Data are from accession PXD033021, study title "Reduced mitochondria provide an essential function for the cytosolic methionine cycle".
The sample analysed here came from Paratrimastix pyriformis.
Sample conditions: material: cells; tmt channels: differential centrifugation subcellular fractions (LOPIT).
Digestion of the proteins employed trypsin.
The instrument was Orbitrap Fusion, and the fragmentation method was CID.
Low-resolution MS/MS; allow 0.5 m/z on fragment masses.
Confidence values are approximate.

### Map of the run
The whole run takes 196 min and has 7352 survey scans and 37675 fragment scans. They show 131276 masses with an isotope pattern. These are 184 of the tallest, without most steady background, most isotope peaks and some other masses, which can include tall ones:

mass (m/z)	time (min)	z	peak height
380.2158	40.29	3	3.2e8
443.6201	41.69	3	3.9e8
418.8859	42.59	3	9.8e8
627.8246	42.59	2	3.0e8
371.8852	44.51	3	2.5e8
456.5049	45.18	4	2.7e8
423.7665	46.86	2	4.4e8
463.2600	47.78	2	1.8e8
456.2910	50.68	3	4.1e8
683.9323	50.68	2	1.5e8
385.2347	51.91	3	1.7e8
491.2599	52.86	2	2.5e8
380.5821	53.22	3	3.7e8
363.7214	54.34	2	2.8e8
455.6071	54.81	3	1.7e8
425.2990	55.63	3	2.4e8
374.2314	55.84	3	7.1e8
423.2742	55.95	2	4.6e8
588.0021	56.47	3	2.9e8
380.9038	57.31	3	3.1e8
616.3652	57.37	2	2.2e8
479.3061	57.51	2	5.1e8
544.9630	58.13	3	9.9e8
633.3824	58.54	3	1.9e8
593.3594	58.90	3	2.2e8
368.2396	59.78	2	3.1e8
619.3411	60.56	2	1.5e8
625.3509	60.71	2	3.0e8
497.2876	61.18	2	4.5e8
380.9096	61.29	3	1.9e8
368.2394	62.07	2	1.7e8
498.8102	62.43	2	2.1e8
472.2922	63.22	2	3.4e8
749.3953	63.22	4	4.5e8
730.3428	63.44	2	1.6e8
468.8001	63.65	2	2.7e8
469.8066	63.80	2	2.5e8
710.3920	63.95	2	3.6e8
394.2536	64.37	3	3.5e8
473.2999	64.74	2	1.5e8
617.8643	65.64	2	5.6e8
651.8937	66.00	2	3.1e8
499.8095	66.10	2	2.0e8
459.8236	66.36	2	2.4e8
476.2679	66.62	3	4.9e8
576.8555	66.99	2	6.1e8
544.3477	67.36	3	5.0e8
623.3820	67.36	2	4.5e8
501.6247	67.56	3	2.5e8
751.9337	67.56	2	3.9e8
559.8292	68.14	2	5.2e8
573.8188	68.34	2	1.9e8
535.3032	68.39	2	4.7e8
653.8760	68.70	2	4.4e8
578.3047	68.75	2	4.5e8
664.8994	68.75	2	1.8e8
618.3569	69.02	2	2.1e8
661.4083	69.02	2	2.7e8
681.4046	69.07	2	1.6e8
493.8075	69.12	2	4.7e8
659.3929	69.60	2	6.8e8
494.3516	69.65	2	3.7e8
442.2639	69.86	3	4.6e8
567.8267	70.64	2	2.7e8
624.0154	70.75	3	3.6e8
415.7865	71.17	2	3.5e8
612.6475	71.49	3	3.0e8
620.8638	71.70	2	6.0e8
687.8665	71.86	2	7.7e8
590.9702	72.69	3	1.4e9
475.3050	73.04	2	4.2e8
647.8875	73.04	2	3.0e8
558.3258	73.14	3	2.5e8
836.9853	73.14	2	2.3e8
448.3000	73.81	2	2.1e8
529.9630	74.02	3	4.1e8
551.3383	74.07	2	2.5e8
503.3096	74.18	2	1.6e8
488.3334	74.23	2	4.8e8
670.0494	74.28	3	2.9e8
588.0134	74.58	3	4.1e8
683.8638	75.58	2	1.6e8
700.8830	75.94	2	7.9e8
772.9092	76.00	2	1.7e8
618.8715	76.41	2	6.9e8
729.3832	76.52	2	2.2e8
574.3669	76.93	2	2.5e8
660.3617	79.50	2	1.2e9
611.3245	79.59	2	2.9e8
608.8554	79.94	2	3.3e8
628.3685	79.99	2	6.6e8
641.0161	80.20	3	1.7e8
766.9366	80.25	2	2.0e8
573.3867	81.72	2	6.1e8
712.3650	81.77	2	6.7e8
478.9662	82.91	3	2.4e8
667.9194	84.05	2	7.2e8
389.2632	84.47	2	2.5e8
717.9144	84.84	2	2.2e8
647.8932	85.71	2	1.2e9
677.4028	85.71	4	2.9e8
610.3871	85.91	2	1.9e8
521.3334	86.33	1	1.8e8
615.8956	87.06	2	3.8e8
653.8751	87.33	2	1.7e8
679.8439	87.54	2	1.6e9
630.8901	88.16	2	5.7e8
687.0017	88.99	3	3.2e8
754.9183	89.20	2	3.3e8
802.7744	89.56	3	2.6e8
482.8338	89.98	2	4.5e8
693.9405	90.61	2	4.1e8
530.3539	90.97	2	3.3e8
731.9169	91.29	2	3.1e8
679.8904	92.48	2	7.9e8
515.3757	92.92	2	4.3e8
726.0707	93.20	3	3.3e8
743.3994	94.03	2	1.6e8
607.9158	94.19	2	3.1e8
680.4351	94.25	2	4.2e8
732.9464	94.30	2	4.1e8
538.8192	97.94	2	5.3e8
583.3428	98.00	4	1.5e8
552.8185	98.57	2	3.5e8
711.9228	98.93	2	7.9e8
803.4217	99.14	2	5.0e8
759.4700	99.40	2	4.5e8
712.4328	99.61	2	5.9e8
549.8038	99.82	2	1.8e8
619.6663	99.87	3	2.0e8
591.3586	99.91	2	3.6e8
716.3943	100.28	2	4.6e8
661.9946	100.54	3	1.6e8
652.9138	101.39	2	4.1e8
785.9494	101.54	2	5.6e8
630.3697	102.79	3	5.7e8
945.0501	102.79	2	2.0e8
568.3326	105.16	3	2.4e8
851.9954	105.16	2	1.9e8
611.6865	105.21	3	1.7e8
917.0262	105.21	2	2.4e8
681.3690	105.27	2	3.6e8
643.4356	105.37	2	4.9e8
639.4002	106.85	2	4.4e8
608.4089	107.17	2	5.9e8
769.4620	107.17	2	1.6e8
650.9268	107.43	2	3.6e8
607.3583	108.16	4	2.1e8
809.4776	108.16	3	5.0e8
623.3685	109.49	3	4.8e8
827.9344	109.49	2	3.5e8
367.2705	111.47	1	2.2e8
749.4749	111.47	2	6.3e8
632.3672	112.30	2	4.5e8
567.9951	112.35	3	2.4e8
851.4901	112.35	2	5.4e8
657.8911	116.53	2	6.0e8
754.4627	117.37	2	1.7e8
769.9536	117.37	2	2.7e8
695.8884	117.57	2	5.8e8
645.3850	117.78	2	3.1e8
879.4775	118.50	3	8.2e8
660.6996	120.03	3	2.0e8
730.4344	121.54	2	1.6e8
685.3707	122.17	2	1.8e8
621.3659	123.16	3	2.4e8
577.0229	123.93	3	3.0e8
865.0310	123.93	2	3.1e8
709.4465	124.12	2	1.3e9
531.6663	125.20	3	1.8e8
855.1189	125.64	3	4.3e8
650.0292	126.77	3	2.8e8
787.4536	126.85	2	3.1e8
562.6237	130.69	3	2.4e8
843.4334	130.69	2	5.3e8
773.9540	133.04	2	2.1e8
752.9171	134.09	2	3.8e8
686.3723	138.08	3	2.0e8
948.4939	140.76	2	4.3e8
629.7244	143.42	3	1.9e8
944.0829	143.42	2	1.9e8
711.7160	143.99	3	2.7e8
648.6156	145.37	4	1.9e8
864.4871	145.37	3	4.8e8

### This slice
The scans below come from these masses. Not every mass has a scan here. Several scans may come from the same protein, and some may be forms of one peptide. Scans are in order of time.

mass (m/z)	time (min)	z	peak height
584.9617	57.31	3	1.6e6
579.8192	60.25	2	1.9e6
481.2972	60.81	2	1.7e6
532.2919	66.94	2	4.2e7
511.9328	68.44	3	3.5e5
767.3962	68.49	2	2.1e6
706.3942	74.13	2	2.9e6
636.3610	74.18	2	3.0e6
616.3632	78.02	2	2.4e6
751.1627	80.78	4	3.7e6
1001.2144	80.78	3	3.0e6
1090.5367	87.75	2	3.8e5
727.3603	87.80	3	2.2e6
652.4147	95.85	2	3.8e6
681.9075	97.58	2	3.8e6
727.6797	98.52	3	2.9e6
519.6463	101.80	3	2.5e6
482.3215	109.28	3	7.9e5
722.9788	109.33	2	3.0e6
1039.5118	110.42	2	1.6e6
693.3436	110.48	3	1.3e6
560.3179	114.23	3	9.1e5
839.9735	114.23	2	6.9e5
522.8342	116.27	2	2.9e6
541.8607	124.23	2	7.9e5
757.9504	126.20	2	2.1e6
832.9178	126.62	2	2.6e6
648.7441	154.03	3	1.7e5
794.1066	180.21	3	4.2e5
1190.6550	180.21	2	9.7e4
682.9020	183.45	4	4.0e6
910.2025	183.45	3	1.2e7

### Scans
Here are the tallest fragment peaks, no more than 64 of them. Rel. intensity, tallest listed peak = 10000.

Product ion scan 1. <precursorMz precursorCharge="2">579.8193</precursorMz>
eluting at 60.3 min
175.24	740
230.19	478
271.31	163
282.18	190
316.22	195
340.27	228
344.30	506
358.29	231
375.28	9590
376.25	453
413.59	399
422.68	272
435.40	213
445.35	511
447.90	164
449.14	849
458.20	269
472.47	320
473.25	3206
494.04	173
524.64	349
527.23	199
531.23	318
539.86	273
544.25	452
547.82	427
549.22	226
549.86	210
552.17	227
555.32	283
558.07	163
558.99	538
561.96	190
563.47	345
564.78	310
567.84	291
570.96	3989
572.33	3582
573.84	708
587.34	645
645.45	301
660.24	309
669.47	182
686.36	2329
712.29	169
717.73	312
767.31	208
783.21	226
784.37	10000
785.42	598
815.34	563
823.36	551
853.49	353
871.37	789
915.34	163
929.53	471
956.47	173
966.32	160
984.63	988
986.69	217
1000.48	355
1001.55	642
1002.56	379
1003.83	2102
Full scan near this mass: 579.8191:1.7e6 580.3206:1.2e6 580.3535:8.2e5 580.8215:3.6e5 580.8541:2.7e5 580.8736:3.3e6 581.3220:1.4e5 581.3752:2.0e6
Interpreted peaks:
175.24	y1
375.28	y3
587.34	y5
686.36	y6
815.34	y7
344.30	b1
473.25	b2
572.33	b3
784.37	b5
871.37	b6
984.63	b7
358.29	y3-NH3
555.32	b3-NH3
767.31	b5-NH3
853.49	b6-H2O
316.22	a1
445.35	a2
544.25	a3
570.96	p-H2O(2+)
376.25	y3 iso1
785.42	b5 iso1
Proposed peptides: {"(tmt)-NEVPDSLR": "very high"}

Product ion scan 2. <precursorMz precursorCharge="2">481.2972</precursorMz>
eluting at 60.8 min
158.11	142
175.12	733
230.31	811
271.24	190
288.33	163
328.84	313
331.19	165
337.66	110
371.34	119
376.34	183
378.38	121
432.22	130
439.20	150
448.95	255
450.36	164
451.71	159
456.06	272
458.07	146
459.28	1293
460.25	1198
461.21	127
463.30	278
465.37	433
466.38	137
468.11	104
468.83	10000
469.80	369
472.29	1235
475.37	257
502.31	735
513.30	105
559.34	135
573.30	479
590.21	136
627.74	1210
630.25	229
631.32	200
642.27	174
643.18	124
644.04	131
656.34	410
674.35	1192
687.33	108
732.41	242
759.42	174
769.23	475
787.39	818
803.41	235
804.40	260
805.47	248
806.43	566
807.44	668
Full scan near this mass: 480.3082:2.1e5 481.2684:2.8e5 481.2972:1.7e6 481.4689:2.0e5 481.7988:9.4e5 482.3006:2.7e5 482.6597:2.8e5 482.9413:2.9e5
Interpreted peaks: no assignments
Proposed peptides: none found

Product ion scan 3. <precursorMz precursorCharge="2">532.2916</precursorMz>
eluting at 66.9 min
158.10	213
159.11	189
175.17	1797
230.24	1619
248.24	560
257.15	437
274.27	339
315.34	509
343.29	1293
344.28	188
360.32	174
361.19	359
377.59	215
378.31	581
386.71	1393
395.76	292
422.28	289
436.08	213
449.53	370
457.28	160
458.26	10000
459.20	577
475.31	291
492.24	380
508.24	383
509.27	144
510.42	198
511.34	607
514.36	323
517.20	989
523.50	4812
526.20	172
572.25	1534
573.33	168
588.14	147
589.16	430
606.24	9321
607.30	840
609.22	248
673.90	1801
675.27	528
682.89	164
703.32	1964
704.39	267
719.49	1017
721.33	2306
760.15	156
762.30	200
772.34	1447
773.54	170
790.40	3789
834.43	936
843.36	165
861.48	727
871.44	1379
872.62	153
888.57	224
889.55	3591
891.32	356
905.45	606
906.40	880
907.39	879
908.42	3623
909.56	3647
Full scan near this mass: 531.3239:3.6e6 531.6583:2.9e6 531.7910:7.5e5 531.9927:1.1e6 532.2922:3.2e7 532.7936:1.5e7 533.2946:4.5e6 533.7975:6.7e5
Interpreted peaks:
175.17	y1
274.27	y2
361.19	y3
492.24	y4
606.24	y5
721.33	y6
343.29	b1
458.26	b2
572.25	b3
703.32	b4
790.40	b5
889.55	b6
158.10	y1-NH3
257.15	y2-NH3
475.31	y4-NH3
772.34	b5-H2O
871.44	b6-H2O
315.34	a1
861.48	a6
523.50	p-H2O(2+)
459.20	b2 iso1
573.33	b3 iso1
607.30	y5 iso1
773.54	b5-H2O iso1
872.62	b6-H2O iso1
Proposed peptides: {"(tmt)-LDNMSVR": "very high"}

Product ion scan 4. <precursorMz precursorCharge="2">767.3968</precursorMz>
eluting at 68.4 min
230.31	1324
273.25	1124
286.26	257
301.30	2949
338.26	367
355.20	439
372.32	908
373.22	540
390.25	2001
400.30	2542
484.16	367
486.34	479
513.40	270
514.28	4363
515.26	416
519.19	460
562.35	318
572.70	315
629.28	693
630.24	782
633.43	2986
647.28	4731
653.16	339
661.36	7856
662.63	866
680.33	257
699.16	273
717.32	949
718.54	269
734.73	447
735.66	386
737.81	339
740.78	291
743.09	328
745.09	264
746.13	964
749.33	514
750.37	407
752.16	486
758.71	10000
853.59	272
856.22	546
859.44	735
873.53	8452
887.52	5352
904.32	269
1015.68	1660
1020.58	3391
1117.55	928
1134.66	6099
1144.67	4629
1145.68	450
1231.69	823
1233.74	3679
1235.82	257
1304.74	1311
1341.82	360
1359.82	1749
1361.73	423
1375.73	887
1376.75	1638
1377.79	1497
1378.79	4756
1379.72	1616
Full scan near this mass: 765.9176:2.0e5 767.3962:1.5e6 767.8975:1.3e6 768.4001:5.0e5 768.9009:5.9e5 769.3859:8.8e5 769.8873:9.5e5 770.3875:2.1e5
Interpreted peaks:
390.25	y3
519.19	y4
647.28	y5
873.53	y7
1020.58	y8
1134.66	y9
1233.74	y10
301.30	b1
400.30	b2
514.28	b3
661.36	b4
887.52	b6
1015.68	b7
1144.67	b8
1231.69	b9
1359.82	b10
286.26	y2-NH3
629.28	y5-H2O
630.24	y5-NH3
1117.55	y9-NH3
1341.82	b10-H2O
273.25	a1
486.34	a3
633.43	a4
372.32	a2 or y3-H2O
758.71	p-H2O(2+)
515.26	b3 iso1
1145.68	b8 iso1
Proposed peptides: {"(tmt)-AVNFPEQESQR": "very high"}

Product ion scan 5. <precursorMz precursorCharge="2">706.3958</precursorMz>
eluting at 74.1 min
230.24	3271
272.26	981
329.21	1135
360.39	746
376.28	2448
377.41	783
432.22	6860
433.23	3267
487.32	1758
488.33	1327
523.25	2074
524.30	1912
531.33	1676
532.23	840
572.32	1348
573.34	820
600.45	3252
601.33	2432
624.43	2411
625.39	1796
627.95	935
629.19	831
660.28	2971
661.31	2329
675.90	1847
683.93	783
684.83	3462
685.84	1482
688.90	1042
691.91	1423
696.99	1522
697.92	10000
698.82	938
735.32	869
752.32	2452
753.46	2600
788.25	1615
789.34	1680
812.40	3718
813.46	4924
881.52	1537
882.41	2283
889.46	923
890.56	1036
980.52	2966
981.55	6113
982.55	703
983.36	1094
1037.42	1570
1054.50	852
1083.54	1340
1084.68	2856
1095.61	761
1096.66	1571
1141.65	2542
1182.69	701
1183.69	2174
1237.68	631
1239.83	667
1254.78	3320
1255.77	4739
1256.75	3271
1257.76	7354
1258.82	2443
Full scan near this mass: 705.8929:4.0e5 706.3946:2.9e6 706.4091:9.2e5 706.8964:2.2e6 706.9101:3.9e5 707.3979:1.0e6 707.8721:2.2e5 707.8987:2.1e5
Interpreted peaks:
376.28	y1
523.25	y2
624.43	y3
752.32	y4
881.52	y5
980.52	y6
1095.61	y7
432.22	b2
531.33	b3
660.28	b4
788.25	b5
889.46	b6
377.41	y1 iso1
Proposed peptides: {"(tmt)-SDVEQTFK(tmt)": "very high"}

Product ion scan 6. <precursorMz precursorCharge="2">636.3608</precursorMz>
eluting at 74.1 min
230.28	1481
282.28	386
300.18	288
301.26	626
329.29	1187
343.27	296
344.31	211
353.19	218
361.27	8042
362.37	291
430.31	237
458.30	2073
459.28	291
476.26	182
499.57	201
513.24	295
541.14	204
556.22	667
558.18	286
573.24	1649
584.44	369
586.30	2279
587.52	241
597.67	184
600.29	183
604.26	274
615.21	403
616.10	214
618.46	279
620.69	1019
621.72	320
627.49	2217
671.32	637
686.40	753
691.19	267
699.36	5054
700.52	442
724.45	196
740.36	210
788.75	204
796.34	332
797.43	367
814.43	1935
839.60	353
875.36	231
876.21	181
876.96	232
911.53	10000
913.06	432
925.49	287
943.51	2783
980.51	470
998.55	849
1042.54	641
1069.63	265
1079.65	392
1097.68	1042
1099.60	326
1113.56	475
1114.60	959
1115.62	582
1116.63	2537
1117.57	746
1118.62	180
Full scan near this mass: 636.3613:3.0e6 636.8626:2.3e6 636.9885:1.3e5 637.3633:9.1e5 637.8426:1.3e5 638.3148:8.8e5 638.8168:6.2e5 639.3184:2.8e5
Interpreted peaks:
361.27	y3
476.26	y4
573.24	y5
686.40	y6
814.43	y7
943.51	y8
329.29	b1
458.30	b2
586.30	b3
699.36	b4
911.53	b6
998.55	b7
1097.68	b8
343.27	y3-H2O
556.22	y5-NH3
797.43	y7-NH3
925.49	y8-H2O
980.51	b7-H2O
1079.65	b8-H2O
301.26	a1
430.31	a2
1069.63	a8
627.49	p-H2O(2+)
362.37	y3 iso1
700.52	b4 iso1
Proposed peptides: {"(tmt)-VEQLPDSVR": "very high"}

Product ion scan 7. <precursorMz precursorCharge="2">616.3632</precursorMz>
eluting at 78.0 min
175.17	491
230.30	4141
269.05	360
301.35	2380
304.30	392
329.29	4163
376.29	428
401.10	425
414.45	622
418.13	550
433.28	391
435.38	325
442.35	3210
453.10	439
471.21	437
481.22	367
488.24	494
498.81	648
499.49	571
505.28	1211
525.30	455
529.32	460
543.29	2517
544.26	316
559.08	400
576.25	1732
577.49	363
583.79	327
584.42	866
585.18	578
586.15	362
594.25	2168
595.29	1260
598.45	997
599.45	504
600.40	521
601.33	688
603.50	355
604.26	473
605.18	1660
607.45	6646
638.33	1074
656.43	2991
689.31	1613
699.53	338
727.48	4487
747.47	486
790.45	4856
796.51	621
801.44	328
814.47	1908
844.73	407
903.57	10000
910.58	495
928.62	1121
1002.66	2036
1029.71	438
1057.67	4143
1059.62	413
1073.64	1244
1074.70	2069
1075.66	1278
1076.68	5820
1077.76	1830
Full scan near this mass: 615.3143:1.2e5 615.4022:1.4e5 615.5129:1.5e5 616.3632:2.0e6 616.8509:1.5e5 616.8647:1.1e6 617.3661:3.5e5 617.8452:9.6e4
Interpreted peaks:
175.17	y1
304.30	y2
418.13	y3
505.28	y4
576.25	y5
689.31	y6
790.45	y7
903.57	y8
329.29	b1
442.35	b2
543.29	b3
656.43	b4
727.48	b5
814.47	b6
928.62	b7
1057.67	b8
488.24	y4-NH3
525.30	b3-H2O
796.51	b6-H2O
910.58	b7-H2O
301.35	a1
414.45	a2
699.53	a5
1029.71	a8
607.45	p-H2O(2+)
544.26	b3 iso1
Proposed peptides: {"(tmt)-VLTLASNER": "very high"}

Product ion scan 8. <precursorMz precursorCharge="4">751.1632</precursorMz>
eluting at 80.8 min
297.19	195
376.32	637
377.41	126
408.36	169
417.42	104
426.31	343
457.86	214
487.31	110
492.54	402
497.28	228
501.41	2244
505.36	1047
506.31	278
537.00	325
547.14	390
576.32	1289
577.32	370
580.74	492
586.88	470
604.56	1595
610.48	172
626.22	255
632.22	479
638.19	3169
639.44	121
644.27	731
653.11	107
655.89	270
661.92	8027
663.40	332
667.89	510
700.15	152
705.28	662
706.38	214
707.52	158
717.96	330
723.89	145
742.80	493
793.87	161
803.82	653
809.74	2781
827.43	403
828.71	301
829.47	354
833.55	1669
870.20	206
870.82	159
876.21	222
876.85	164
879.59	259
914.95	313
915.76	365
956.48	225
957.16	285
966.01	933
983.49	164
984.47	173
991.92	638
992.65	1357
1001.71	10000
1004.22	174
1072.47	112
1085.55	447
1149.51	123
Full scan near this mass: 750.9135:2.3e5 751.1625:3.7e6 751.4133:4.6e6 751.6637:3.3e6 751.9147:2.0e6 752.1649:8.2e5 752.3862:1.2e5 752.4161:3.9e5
Interpreted peaks:
376.32	y1
505.36	y2
576.32	y3
705.28	y4
833.55	y5
1001.71	y7
501.41	y7(2+)
537.00	y8(2+)
457.86	b4(2+)
966.01	b15(2+)
377.41	y1 iso1
506.31	y2 iso1
577.32	y3 iso1
706.38	y4 iso1
Proposed peptides: {"(tmt)-VEVK(tmt)PTDGEATATATAPAQEAEK(tmt)": "very high"}

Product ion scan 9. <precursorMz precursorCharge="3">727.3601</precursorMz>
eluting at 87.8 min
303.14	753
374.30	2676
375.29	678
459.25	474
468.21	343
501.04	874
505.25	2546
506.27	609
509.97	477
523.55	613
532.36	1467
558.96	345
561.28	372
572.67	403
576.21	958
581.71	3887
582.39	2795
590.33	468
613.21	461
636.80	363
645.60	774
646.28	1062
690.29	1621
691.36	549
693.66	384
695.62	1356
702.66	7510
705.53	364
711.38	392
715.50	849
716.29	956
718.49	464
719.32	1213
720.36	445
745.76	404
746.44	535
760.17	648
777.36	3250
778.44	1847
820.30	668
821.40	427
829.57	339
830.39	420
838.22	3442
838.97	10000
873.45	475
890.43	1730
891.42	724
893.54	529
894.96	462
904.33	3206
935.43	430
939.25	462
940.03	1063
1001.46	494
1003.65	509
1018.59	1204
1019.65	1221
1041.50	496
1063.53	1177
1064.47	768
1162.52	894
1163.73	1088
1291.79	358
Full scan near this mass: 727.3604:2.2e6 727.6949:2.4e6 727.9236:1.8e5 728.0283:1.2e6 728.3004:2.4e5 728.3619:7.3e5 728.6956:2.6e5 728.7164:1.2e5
Interpreted peaks:
303.14	y2
374.30	y3
505.25	y4
576.21	y5
690.29	y6
777.36	y7
890.43	y8
1018.59	y9
509.97	y9(2+)
459.25	b2
590.33	b3
719.32	b4
820.30	b5
935.43	b6
1063.53	b7
532.36	b7(2+)
1162.52	b8
581.71	b8(2+)
646.28	b9(2+)
702.66	b10(2+)
745.76	b11(2+)
838.22	b13(2+)
904.33	b14(2+)
1003.65	b16(2+)
873.45	y8-NH3
1001.46	y9-NH3
636.80	b9-H2O(2+)
894.96	b14-H2O(2+)
375.29	y3 iso1
506.27	y4 iso1
720.36	b4 iso1
778.44	y7 iso1
821.40	b5 iso1
891.42	y8 iso1
1064.47	b7 iso1
Proposed peptides: {"(tmt)-TQMETDQVQLSNAMAQR": "very high"}

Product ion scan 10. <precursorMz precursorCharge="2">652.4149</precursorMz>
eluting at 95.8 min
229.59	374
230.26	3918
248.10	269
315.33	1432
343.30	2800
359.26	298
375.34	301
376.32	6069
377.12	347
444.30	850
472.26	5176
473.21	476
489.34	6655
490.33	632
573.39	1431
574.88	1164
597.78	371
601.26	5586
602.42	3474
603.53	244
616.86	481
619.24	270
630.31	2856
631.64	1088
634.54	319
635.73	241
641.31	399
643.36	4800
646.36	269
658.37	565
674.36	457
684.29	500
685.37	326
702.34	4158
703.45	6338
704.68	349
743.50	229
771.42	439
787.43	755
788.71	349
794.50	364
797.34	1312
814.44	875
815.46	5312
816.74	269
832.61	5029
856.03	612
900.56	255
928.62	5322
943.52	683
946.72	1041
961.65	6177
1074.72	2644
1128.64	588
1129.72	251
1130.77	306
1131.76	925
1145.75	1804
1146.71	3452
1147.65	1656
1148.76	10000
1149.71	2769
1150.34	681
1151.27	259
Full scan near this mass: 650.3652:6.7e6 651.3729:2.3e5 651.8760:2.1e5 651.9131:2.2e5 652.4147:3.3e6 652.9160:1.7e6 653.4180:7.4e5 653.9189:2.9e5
Interpreted peaks:
376.32	y1
489.34	y2
703.45	y4
832.61	y5
961.65	y6
343.30	b1
472.26	b2
601.26	b3
702.34	b4
815.46	b5
928.62	b6
359.26	y1-NH3
814.44	y5-H2O
943.52	y6-H2O
684.29	b4-H2O
797.34	b5-H2O
315.33	a1
444.30	a2
573.39	a3
674.36	a4
787.43	a5
900.56	a6
643.36	p-H2O(2+)
377.12	y1 iso1
473.21	b2 iso1
490.33	y2 iso1
Proposed peptides: {"(tmt)-LEETIIK(tmt)": "very high"}

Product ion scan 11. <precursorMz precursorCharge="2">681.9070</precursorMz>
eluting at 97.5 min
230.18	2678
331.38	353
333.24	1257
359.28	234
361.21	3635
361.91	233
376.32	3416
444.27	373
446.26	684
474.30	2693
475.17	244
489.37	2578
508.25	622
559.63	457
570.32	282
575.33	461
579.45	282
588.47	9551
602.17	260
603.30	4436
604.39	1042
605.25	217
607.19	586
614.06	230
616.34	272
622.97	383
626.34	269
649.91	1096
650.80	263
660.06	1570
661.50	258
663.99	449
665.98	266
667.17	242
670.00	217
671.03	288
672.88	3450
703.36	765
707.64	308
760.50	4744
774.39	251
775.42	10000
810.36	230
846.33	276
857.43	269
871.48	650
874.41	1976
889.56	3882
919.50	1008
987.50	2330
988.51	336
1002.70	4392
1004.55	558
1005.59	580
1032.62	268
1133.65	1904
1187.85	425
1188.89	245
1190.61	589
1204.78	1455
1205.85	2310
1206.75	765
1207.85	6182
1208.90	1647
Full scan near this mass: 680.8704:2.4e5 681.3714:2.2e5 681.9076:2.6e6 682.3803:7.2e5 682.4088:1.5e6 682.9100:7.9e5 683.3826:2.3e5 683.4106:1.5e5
Interpreted peaks:
376.32	y1
489.37	y2
588.47	y3
760.50	y5
889.56	y6
1002.70	y7
361.21	b1
474.30	b2
603.30	b3
775.42	b5
874.41	b6
987.50	b7
359.28	y1-NH3
871.48	y6-H2O
333.24	a1
446.26	a2
575.33	a3
672.88	p-H2O(2+)
475.17	b2 iso1
604.39	b3 iso1
988.51	b7 iso1
Proposed peptides: {"(tmt)-MIEGDVLK(tmt)": "very high"}

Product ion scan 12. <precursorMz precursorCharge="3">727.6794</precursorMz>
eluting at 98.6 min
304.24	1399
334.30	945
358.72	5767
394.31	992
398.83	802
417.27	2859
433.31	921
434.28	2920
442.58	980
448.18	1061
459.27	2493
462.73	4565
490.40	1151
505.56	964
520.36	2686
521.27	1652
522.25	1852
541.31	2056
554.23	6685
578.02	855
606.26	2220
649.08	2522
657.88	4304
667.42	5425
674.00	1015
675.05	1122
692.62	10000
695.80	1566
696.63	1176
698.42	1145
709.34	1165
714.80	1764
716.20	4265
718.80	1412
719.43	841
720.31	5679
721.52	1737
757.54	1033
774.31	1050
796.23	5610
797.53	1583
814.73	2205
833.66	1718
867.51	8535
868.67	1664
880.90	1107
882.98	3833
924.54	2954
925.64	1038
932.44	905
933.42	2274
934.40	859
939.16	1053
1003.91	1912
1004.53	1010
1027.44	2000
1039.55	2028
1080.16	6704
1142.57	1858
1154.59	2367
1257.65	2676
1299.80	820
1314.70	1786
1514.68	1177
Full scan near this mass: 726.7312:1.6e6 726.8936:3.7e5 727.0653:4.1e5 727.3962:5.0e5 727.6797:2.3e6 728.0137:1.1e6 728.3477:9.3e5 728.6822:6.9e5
Interpreted peaks:
304.24	y2
417.27	y3
554.23	y4
667.42	y5
334.30	y5(2+)
398.83	y6(2+)
924.54	y8
462.73	y8(2+)
1039.55	y9
520.36	y9(2+)
1154.59	y10
578.02	y10(2+)
459.27	b2
606.26	b3
720.31	b4
1027.44	b6
1142.57	b7
1257.65	b8
1514.68	b11
814.73	b12(2+)
882.98	b13(2+)
1003.91	b15(2+)
434.28	y7(2+) or b5(2+)
657.88	y11(2+) or b9(2+)
867.51	y7 or b5
1314.70	y11 or b9
925.64	y8 iso1
Proposed peptides: {"(tmt)-TQFNFC(cam)DDGAEIHLER": "very high"}

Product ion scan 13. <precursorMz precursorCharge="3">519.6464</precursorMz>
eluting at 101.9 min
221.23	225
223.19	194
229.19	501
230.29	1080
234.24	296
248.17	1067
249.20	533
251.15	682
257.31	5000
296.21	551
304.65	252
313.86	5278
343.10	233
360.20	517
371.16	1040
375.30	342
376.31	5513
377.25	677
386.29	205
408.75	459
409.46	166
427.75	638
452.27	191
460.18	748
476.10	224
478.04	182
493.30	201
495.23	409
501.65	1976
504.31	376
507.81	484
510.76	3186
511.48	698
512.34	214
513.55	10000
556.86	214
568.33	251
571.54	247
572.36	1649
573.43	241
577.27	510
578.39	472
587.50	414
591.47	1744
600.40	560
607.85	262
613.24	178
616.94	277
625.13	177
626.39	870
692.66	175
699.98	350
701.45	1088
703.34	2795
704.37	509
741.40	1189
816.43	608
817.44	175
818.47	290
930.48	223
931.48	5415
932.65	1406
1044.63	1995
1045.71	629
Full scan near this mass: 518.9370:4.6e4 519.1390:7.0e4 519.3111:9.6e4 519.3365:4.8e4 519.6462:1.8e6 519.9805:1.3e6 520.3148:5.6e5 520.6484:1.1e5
Interpreted peaks:
376.31	y1
257.31	y2(2+)
626.39	y3
313.86	y3(2+)
741.40	y4
427.75	y5(2+)
493.30	y6(2+)
607.85	y9(2+)
572.36	b4
703.34	b5
816.43	b6
408.75	b6(2+)
931.48	b7
1044.63	b8
591.47	b9(2+)
371.16	y4(2+) or y8-NH3(3+)
377.25	y1 iso1
573.43	b4 iso1
704.37	b5 iso1
817.44	b6 iso1
932.65	b7 iso1
1045.71	b8 iso1
Proposed peptides: {"(tmt)-LSAAMLDLHK(tmt)": "very high"}

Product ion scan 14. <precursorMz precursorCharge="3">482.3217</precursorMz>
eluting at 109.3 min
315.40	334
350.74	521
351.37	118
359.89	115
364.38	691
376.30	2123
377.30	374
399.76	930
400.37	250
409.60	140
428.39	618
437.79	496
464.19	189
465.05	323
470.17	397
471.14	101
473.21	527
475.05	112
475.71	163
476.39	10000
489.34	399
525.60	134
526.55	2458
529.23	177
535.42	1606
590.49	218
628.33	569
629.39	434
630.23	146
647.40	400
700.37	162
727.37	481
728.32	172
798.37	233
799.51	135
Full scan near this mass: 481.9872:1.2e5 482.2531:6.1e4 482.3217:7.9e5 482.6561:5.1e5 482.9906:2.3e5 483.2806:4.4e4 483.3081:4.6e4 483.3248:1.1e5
Interpreted peaks:
376.30	y1
489.34	y2
590.49	y3
647.40	y4
628.33	b4
727.37	b5
364.38	b5(2+)
798.37	b6
399.76	b6(2+)
428.39	b7(2+)
535.42	b9(2+)
526.55	b9-H2O(2+)
476.39	p-H2O(3+)
377.30	y1 iso1
728.32	b5 iso1
799.51	b6 iso1
Proposed peptides: {"(tmt)-SVLVVAGTLK(tmt)": "very high"}

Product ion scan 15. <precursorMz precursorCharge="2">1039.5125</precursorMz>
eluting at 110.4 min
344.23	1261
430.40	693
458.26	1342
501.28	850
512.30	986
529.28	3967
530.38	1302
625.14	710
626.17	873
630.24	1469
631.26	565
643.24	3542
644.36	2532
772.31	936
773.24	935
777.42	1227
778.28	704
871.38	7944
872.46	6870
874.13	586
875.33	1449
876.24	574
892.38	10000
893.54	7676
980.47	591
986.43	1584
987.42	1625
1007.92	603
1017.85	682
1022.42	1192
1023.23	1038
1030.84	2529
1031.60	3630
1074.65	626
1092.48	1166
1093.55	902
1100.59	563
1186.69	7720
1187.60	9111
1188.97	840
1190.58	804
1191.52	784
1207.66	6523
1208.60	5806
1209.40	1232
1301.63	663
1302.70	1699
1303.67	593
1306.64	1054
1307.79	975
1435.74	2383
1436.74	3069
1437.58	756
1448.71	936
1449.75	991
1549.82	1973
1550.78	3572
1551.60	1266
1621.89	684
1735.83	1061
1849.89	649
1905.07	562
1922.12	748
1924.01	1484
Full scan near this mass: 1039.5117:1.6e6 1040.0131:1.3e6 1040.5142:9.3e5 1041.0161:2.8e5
Interpreted peaks:
643.24	y5
772.31	y6
871.38	y7
986.43	y8
1186.69	y10
1301.63	y11
1448.71	y12
344.23	b1
458.26	b2
630.24	b4
777.42	b5
892.38	b6
1092.48	b8
1207.66	b9
1306.64	b10
1435.74	b11
625.14	y5-H2O
626.17	y5-NH3
875.33	b6-NH3
1074.65	b8-H2O
1190.58	b9-NH3
430.40	a2
501.28	a3
512.30	b3-NH3 or y4-NH3
529.28	y4 or b3
1549.82	y13 or b12
1030.84	p-H2O(2+)
631.26	b4 iso1
778.28	b5 iso1
876.24	b6-NH3 iso1
1093.55	b8 iso1
1208.60	b9 iso1
1307.79	b10 iso1
1449.75	y12 iso1
Proposed peptides: {"(tmt)-NNATFDSIDVENPAWR": "very high"}

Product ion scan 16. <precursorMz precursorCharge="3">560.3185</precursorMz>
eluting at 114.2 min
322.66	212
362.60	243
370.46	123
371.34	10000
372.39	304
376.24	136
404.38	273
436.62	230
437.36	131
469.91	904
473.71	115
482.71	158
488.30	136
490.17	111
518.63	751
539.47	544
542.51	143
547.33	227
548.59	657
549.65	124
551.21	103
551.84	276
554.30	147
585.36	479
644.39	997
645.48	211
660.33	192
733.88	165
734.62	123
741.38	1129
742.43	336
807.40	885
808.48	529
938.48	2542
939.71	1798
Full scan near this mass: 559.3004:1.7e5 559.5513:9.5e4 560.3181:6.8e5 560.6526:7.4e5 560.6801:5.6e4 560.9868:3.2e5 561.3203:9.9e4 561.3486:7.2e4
Interpreted peaks:
547.33	y3
644.39	y4
322.66	y4(2+)
741.38	y5
371.34	y5(2+)
436.62	y6(2+)
807.40	b5
404.38	b5(2+)
938.48	b6
469.91	b6(2+)
645.48	y4 iso1
742.43	y5 iso1
808.48	b5 iso1
Proposed peptides: {"(tmt)-LGPYFMPPGNK(tmt)": "very high"}

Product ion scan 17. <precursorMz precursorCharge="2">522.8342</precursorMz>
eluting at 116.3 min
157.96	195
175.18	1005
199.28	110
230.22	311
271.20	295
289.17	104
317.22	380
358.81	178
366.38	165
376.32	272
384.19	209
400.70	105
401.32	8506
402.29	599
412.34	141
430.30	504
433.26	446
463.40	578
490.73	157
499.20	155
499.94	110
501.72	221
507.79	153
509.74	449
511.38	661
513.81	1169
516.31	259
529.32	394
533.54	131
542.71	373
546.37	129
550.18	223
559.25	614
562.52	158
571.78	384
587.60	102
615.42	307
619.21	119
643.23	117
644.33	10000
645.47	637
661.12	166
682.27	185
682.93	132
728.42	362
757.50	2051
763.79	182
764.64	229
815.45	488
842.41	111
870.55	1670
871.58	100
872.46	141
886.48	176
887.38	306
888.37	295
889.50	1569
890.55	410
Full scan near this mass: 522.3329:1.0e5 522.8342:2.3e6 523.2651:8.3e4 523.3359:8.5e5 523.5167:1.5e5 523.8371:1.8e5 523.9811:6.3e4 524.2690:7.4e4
Interpreted peaks:
175.18	y1
401.32	y3
516.31	y4
615.42	y5
728.42	y6
317.22	b1
430.30	b2
529.32	b3
644.33	b4
757.50	b5
870.55	b6
271.20	y2-NH3
384.19	y3-NH3
511.38	b3-H2O
513.81	p-H2O(2+)
645.47	b4 iso1
871.58	b6 iso1
Proposed peptides: {"(tmt)-SLVDLLR": "very high"}

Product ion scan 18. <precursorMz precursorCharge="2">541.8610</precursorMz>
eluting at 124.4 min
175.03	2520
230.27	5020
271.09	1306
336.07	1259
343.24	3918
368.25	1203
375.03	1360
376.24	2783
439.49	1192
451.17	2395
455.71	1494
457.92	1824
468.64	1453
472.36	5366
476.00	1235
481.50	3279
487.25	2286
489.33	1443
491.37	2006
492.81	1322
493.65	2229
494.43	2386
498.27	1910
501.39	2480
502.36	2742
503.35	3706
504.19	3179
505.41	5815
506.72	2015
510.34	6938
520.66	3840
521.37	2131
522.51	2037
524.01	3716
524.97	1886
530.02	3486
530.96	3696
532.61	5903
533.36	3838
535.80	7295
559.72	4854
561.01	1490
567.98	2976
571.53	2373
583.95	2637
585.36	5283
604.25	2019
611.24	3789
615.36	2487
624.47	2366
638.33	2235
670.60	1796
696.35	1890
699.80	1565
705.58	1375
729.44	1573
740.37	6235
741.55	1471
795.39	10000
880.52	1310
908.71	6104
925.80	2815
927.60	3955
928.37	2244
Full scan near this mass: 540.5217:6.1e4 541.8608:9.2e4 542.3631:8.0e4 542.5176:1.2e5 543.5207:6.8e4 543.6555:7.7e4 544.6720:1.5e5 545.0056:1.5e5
Interpreted peaks:
175.03	y1
498.27	y4
611.24	y5
740.37	y6
343.24	b1
472.36	b2
585.36	b3
795.39	b5
908.71	b6
271.09	y2-NH3
532.61	p-H2O(2+)
741.55	y6 iso1
Proposed peptides: {"(tmt)-LELPLLR": "moderate"}

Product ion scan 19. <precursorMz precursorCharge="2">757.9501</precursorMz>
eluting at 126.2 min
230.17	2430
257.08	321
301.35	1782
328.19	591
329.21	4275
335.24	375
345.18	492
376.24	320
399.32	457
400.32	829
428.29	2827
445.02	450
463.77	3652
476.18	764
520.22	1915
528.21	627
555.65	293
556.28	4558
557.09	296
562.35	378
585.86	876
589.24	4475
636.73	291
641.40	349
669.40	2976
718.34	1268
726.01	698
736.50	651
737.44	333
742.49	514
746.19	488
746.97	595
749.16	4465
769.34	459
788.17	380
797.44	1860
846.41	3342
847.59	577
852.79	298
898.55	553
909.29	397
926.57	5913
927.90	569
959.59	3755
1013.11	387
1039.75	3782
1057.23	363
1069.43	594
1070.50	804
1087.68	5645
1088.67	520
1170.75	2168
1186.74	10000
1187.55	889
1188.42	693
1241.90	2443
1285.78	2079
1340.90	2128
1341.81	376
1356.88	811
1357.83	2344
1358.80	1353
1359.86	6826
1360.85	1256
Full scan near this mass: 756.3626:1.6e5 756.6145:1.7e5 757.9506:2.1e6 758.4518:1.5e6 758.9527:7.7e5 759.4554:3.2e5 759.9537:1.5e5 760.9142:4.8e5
Interpreted peaks:
345.18	y3
476.18	y4
589.24	y5
718.34	y6
846.41	y7
959.59	y8
1087.68	y9
1186.74	y10
329.21	b1
428.29	b2
556.28	b3
669.40	b4
797.44	b5
926.57	b6
1039.75	b7
1170.75	b8
1241.90	b9
1340.90	b10
257.08	y2-NH3
328.19	y3-NH3
1070.50	y9-NH3
301.35	a1
400.32	a2
641.40	a4
898.55	a6
749.16	p-H2O(2+)
557.09	b3 iso1
847.59	y7 iso1
1088.67	y9 iso1
1187.55	y10 iso1
1341.81	b10 iso1
Proposed peptides: {"(tmt)-VVQLQELMAVR": "very high"}

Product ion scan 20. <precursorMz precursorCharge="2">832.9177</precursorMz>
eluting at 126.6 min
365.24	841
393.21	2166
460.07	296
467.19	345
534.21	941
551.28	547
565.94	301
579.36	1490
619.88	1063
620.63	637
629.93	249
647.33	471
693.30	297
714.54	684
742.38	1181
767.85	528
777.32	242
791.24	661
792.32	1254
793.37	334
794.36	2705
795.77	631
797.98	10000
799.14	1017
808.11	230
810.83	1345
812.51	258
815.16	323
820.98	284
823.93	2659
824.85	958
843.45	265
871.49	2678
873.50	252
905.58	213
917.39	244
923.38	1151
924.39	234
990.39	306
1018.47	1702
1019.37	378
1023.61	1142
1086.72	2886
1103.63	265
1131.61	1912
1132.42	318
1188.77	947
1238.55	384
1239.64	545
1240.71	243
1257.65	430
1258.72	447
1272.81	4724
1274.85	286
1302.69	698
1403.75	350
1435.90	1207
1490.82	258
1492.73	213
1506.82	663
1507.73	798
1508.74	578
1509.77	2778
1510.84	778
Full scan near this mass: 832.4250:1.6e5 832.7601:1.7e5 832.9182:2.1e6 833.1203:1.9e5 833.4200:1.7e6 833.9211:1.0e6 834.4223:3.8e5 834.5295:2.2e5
Interpreted peaks:
534.21	y5
647.33	y6
794.36	y7
923.38	y8
1086.72	y9
1272.81	y10
393.21	b1
579.36	b2
742.38	b3
871.49	b4
1018.47	b5
1131.61	b6
1188.77	b7
1302.69	b8
1403.75	b9
1490.82	b10
777.32	y7-NH3
905.58	y8-H2O
365.24	a1
551.28	a2
714.54	a3
843.45	a4
1103.63	a6
823.93	p-H2O(2+)
924.39	y8 iso1
1019.37	b5 iso1
1132.42	b6 iso1
Proposed peptides: {"(tmt)-YWYEFLGNTSR": "very high"}

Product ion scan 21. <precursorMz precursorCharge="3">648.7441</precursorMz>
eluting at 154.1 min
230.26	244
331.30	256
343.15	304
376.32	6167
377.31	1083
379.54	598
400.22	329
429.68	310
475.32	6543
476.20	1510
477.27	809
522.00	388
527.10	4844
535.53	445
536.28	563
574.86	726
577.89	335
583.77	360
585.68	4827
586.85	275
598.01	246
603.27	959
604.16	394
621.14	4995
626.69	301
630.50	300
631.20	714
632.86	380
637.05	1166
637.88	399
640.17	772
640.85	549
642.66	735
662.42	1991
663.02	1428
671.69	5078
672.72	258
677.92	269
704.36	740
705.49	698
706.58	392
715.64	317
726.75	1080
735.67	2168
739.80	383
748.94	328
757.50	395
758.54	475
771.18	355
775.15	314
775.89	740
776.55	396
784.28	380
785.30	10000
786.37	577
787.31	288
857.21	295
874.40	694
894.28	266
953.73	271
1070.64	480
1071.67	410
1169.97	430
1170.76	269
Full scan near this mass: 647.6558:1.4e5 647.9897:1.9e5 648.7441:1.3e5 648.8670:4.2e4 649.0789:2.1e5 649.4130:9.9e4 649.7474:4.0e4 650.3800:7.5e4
Interpreted peaks:
376.32	y1
475.32	y2
603.27	y3
704.36	y4
874.40	y6
637.05	y10(2+)
343.15	b1
1070.64	b8
585.68	b9(2+)
621.14	b10(2+)
671.69	b11(2+)
735.67	b12(2+)
785.30	b13(2+)
757.50	y5-H2O
527.10	b8-H2O(2+)
662.42	b11-H2O(2+)
377.31	y1 iso1
476.20	y2 iso1
604.16	y3 iso1
1071.67	b8 iso1
Proposed peptides: {"(tmt)-ISIEVLSVVATQVK(tmt)": "very high"}

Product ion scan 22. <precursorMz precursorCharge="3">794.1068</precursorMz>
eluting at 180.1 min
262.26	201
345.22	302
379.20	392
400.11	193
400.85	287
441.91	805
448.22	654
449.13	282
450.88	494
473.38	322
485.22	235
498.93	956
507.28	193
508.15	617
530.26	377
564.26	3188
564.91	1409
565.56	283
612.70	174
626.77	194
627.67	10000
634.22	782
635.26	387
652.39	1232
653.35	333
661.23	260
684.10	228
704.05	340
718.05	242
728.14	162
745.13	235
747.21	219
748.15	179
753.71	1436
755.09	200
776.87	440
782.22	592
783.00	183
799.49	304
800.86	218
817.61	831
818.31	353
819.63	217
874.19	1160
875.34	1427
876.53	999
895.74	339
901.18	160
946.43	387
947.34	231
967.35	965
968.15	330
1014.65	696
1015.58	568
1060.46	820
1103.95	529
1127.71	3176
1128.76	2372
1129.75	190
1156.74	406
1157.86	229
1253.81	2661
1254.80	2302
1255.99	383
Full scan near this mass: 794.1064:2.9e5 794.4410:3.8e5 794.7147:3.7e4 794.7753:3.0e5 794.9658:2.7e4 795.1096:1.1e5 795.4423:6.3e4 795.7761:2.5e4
Interpreted peaks:
262.26	y2
448.22	y3
634.22	y4
818.31	y6
875.34	y7
946.43	y8
530.26	y9(2+)
1156.74	y10
1253.81	y11
627.67	y11(2+)
684.10	y12(2+)
345.22	b1
652.39	b4
799.49	b5
1014.65	b7
1127.71	b8
564.26	b8(2+)
718.05	b11(2+)
753.71	b12(2+)
817.61	b14(2+)
874.19	b15(2+)
967.35	b16(2+)
1060.46	b17(2+)
635.26	y4 iso1
653.35	b4 iso1
876.53	y7 iso1
947.34	y8 iso1
1015.58	b7 iso1
1128.76	b8 iso1
1157.86	y10 iso1
1254.80	y11 iso1
Proposed peptides: {"(tmt)-DPPLFTNLPPLAGALWWSR": "very high"}

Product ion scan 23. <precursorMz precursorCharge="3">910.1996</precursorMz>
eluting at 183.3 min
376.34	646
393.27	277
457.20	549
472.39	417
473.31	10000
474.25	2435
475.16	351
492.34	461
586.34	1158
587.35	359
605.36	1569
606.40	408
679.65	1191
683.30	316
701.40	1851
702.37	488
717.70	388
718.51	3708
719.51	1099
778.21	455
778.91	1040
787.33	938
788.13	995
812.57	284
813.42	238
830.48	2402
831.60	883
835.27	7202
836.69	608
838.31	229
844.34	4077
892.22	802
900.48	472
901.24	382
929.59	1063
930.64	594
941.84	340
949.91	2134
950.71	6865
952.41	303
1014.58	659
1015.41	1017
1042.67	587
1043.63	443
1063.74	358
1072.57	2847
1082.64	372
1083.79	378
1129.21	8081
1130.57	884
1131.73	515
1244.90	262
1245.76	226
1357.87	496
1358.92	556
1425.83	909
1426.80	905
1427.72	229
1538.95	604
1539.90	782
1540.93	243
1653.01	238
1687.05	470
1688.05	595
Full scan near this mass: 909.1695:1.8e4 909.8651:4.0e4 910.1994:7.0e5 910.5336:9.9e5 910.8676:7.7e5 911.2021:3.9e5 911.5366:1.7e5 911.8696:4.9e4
Interpreted peaks:
376.34	y1
473.31	y2
586.34	y3
701.40	y4
830.48	y5
929.59	y6
1042.67	y7
393.27	b1
492.34	b2
605.36	b3
718.51	b4
1130.57	b8
1357.87	b10
679.65	b10(2+)
787.33	b12(2+)
1687.05	b13
844.34	b13(2+)
949.91	b15(2+)
1014.58	b16(2+)
1072.57	b17(2+)
835.27	b13-H2O(2+)
778.91	b12-H2O(2+) or b12-NH3(2+)
606.40	b3 iso1
702.37	y4 iso1
719.51	b4 iso1
831.60	y5 iso1
1043.63	y7 iso1
1131.73	b8 iso1
1688.05	b13 iso1
Proposed peptides: {"(tmt)-YVILPDSLNLDTLLVEDLPK(tmt)": "very high"}

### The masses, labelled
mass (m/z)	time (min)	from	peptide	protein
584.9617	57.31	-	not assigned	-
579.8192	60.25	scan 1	(tmt)-NEVPDSLR	Dynein heavy chain 17 (A0ABQ8UEL3)
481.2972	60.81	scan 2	not assigned	-
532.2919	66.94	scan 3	(tmt)-LDNMSVR	Small nuclear ribonucleoprotein Sm D1 (A0ABQ8UAQ5)
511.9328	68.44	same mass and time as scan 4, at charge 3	(tmt)-AVNFPEQESQR	Dynein heavy chain 17 (A0ABQ8UEL3)
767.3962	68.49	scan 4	(tmt)-AVNFPEQESQR	Dynein heavy chain 17 (A0ABQ8UEL3)
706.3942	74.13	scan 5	(tmt)-SDVEQTFK(tmt)	Dynein heavy chain 17 (A0ABQ8UEL3)
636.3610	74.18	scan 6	(tmt)-VEQLPDSVR	Dynein heavy chain 17 (A0ABQ8UEL3)
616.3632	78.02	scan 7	(tmt)-VLTLASNER	Dynein heavy chain 17 (A0ABQ8UEL3)
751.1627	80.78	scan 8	(tmt)-VEVK(tmt)PTDGEATATATAPAQEAEK(tmt)	Small nuclear ribonucleoprotein Sm D1 (A0ABQ8UAQ5)
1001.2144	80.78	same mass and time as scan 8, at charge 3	(tmt)-VEVK(tmt)PTDGEATATATAPAQEAEK(tmt)	Small nuclear ribonucleoprotein Sm D1 (A0ABQ8UAQ5)
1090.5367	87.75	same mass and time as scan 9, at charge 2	(tmt)-TQMETDQVQLSNAMAQR	Dynein heavy chain 17 (A0ABQ8UEL3)
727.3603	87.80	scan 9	(tmt)-TQMETDQVQLSNAMAQR	Dynein heavy chain 17 (A0ABQ8UEL3)
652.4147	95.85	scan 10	(tmt)-LEETIIK(tmt)	Dynein heavy chain 17 (A0ABQ8UEL3)
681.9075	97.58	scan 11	(tmt)-MIEGDVLK(tmt)	Dynein heavy chain 17 (A0ABQ8UEL3)
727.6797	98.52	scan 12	(tmt)-TQFNFC(cam)DDGAEIHLER	Dynein heavy chain 17 (A0ABQ8UEL3)
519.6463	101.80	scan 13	(tmt)-LSAAMLDLHK(tmt)	Dynein heavy chain 17 (A0ABQ8UEL3)
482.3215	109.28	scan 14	(tmt)-SVLVVAGTLK(tmt)	Dynein heavy chain 17 (A0ABQ8UEL3)
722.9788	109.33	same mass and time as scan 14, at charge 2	(tmt)-SVLVVAGTLK(tmt)	Dynein heavy chain 17 (A0ABQ8UEL3)
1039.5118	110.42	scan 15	(tmt)-NNATFDSIDVENPAWR	Dynein heavy chain 17 (A0ABQ8UEL3)
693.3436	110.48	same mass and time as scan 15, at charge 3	(tmt)-NNATFDSIDVENPAWR	Dynein heavy chain 17 (A0ABQ8UEL3)
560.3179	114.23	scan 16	(tmt)-LGPYFMPPGNK(tmt)	Dynein heavy chain 17 (A0ABQ8UEL3)
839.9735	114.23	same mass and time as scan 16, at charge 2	(tmt)-LGPYFMPPGNK(tmt)	Dynein heavy chain 17 (A0ABQ8UEL3)
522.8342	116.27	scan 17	(tmt)-SLVDLLR	Dynein heavy chain 17 (A0ABQ8UEL3)
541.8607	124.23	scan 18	(tmt)-LELPLLR (uncertain)	Dynein heavy chain 17 (A0ABQ8UEL3), if the peptide is right
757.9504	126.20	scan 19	(tmt)-VVQLQELMAVR	Dynein heavy chain 17 (A0ABQ8UEL3)
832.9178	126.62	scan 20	(tmt)-YWYEFLGNTSR	Dynein heavy chain 17 (A0ABQ8UEL3)
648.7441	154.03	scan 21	(tmt)-ISIEVLSVVATQVK(tmt)	Dynein heavy chain 17 (A0ABQ8UEL3)
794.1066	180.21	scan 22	(tmt)-DPPLFTNLPPLAGALWWSR	Dynein heavy chain 17 (A0ABQ8UEL3)
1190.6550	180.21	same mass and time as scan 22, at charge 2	(tmt)-DPPLFTNLPPLAGALWWSR	Dynein heavy chain 17 (A0ABQ8UEL3)
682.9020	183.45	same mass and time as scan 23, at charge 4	(tmt)-YVILPDSLNLDTLLVEDLPK(tmt)	Small nuclear ribonucleoprotein Sm D1 (A0ABQ8UAQ5)
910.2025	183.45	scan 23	(tmt)-YVILPDSLNLDTLLVEDLPK(tmt)	Small nuclear ribonucleoprotein Sm D1 (A0ABQ8UAQ5)

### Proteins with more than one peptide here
- Scans 1, 4, 5, 6, 7, 9, 10, 11, 12, 13, 14, 15, 16, 17, 19, 20, 21 and 22: 18 peptides of Dynein heavy chain 17 (PAPYR_7802, A0ABQ8UEL3). These scans cover residues 392-399, 451-457, 594-612, 714-721, 875-890, 1041-1048, 1144-1152, 1629-1645, 1961-1971, 2056-2069, 2080-2095, 2180-2189, 2242-2248, 2265-2275, 2459-2467, 2734-2744, 2821-2831 and 2836-2845 of its 4837 residues. Scan 18 may belong here too.
- Scans 3, 8 and 23: 3 peptides of Small nuclear ribonucleoprotein Sm D1 (PAPYR_10527, A0ABQ8UAQ5). These scans cover residues 194-216, 313-319 and 325-344 of its 389 residues.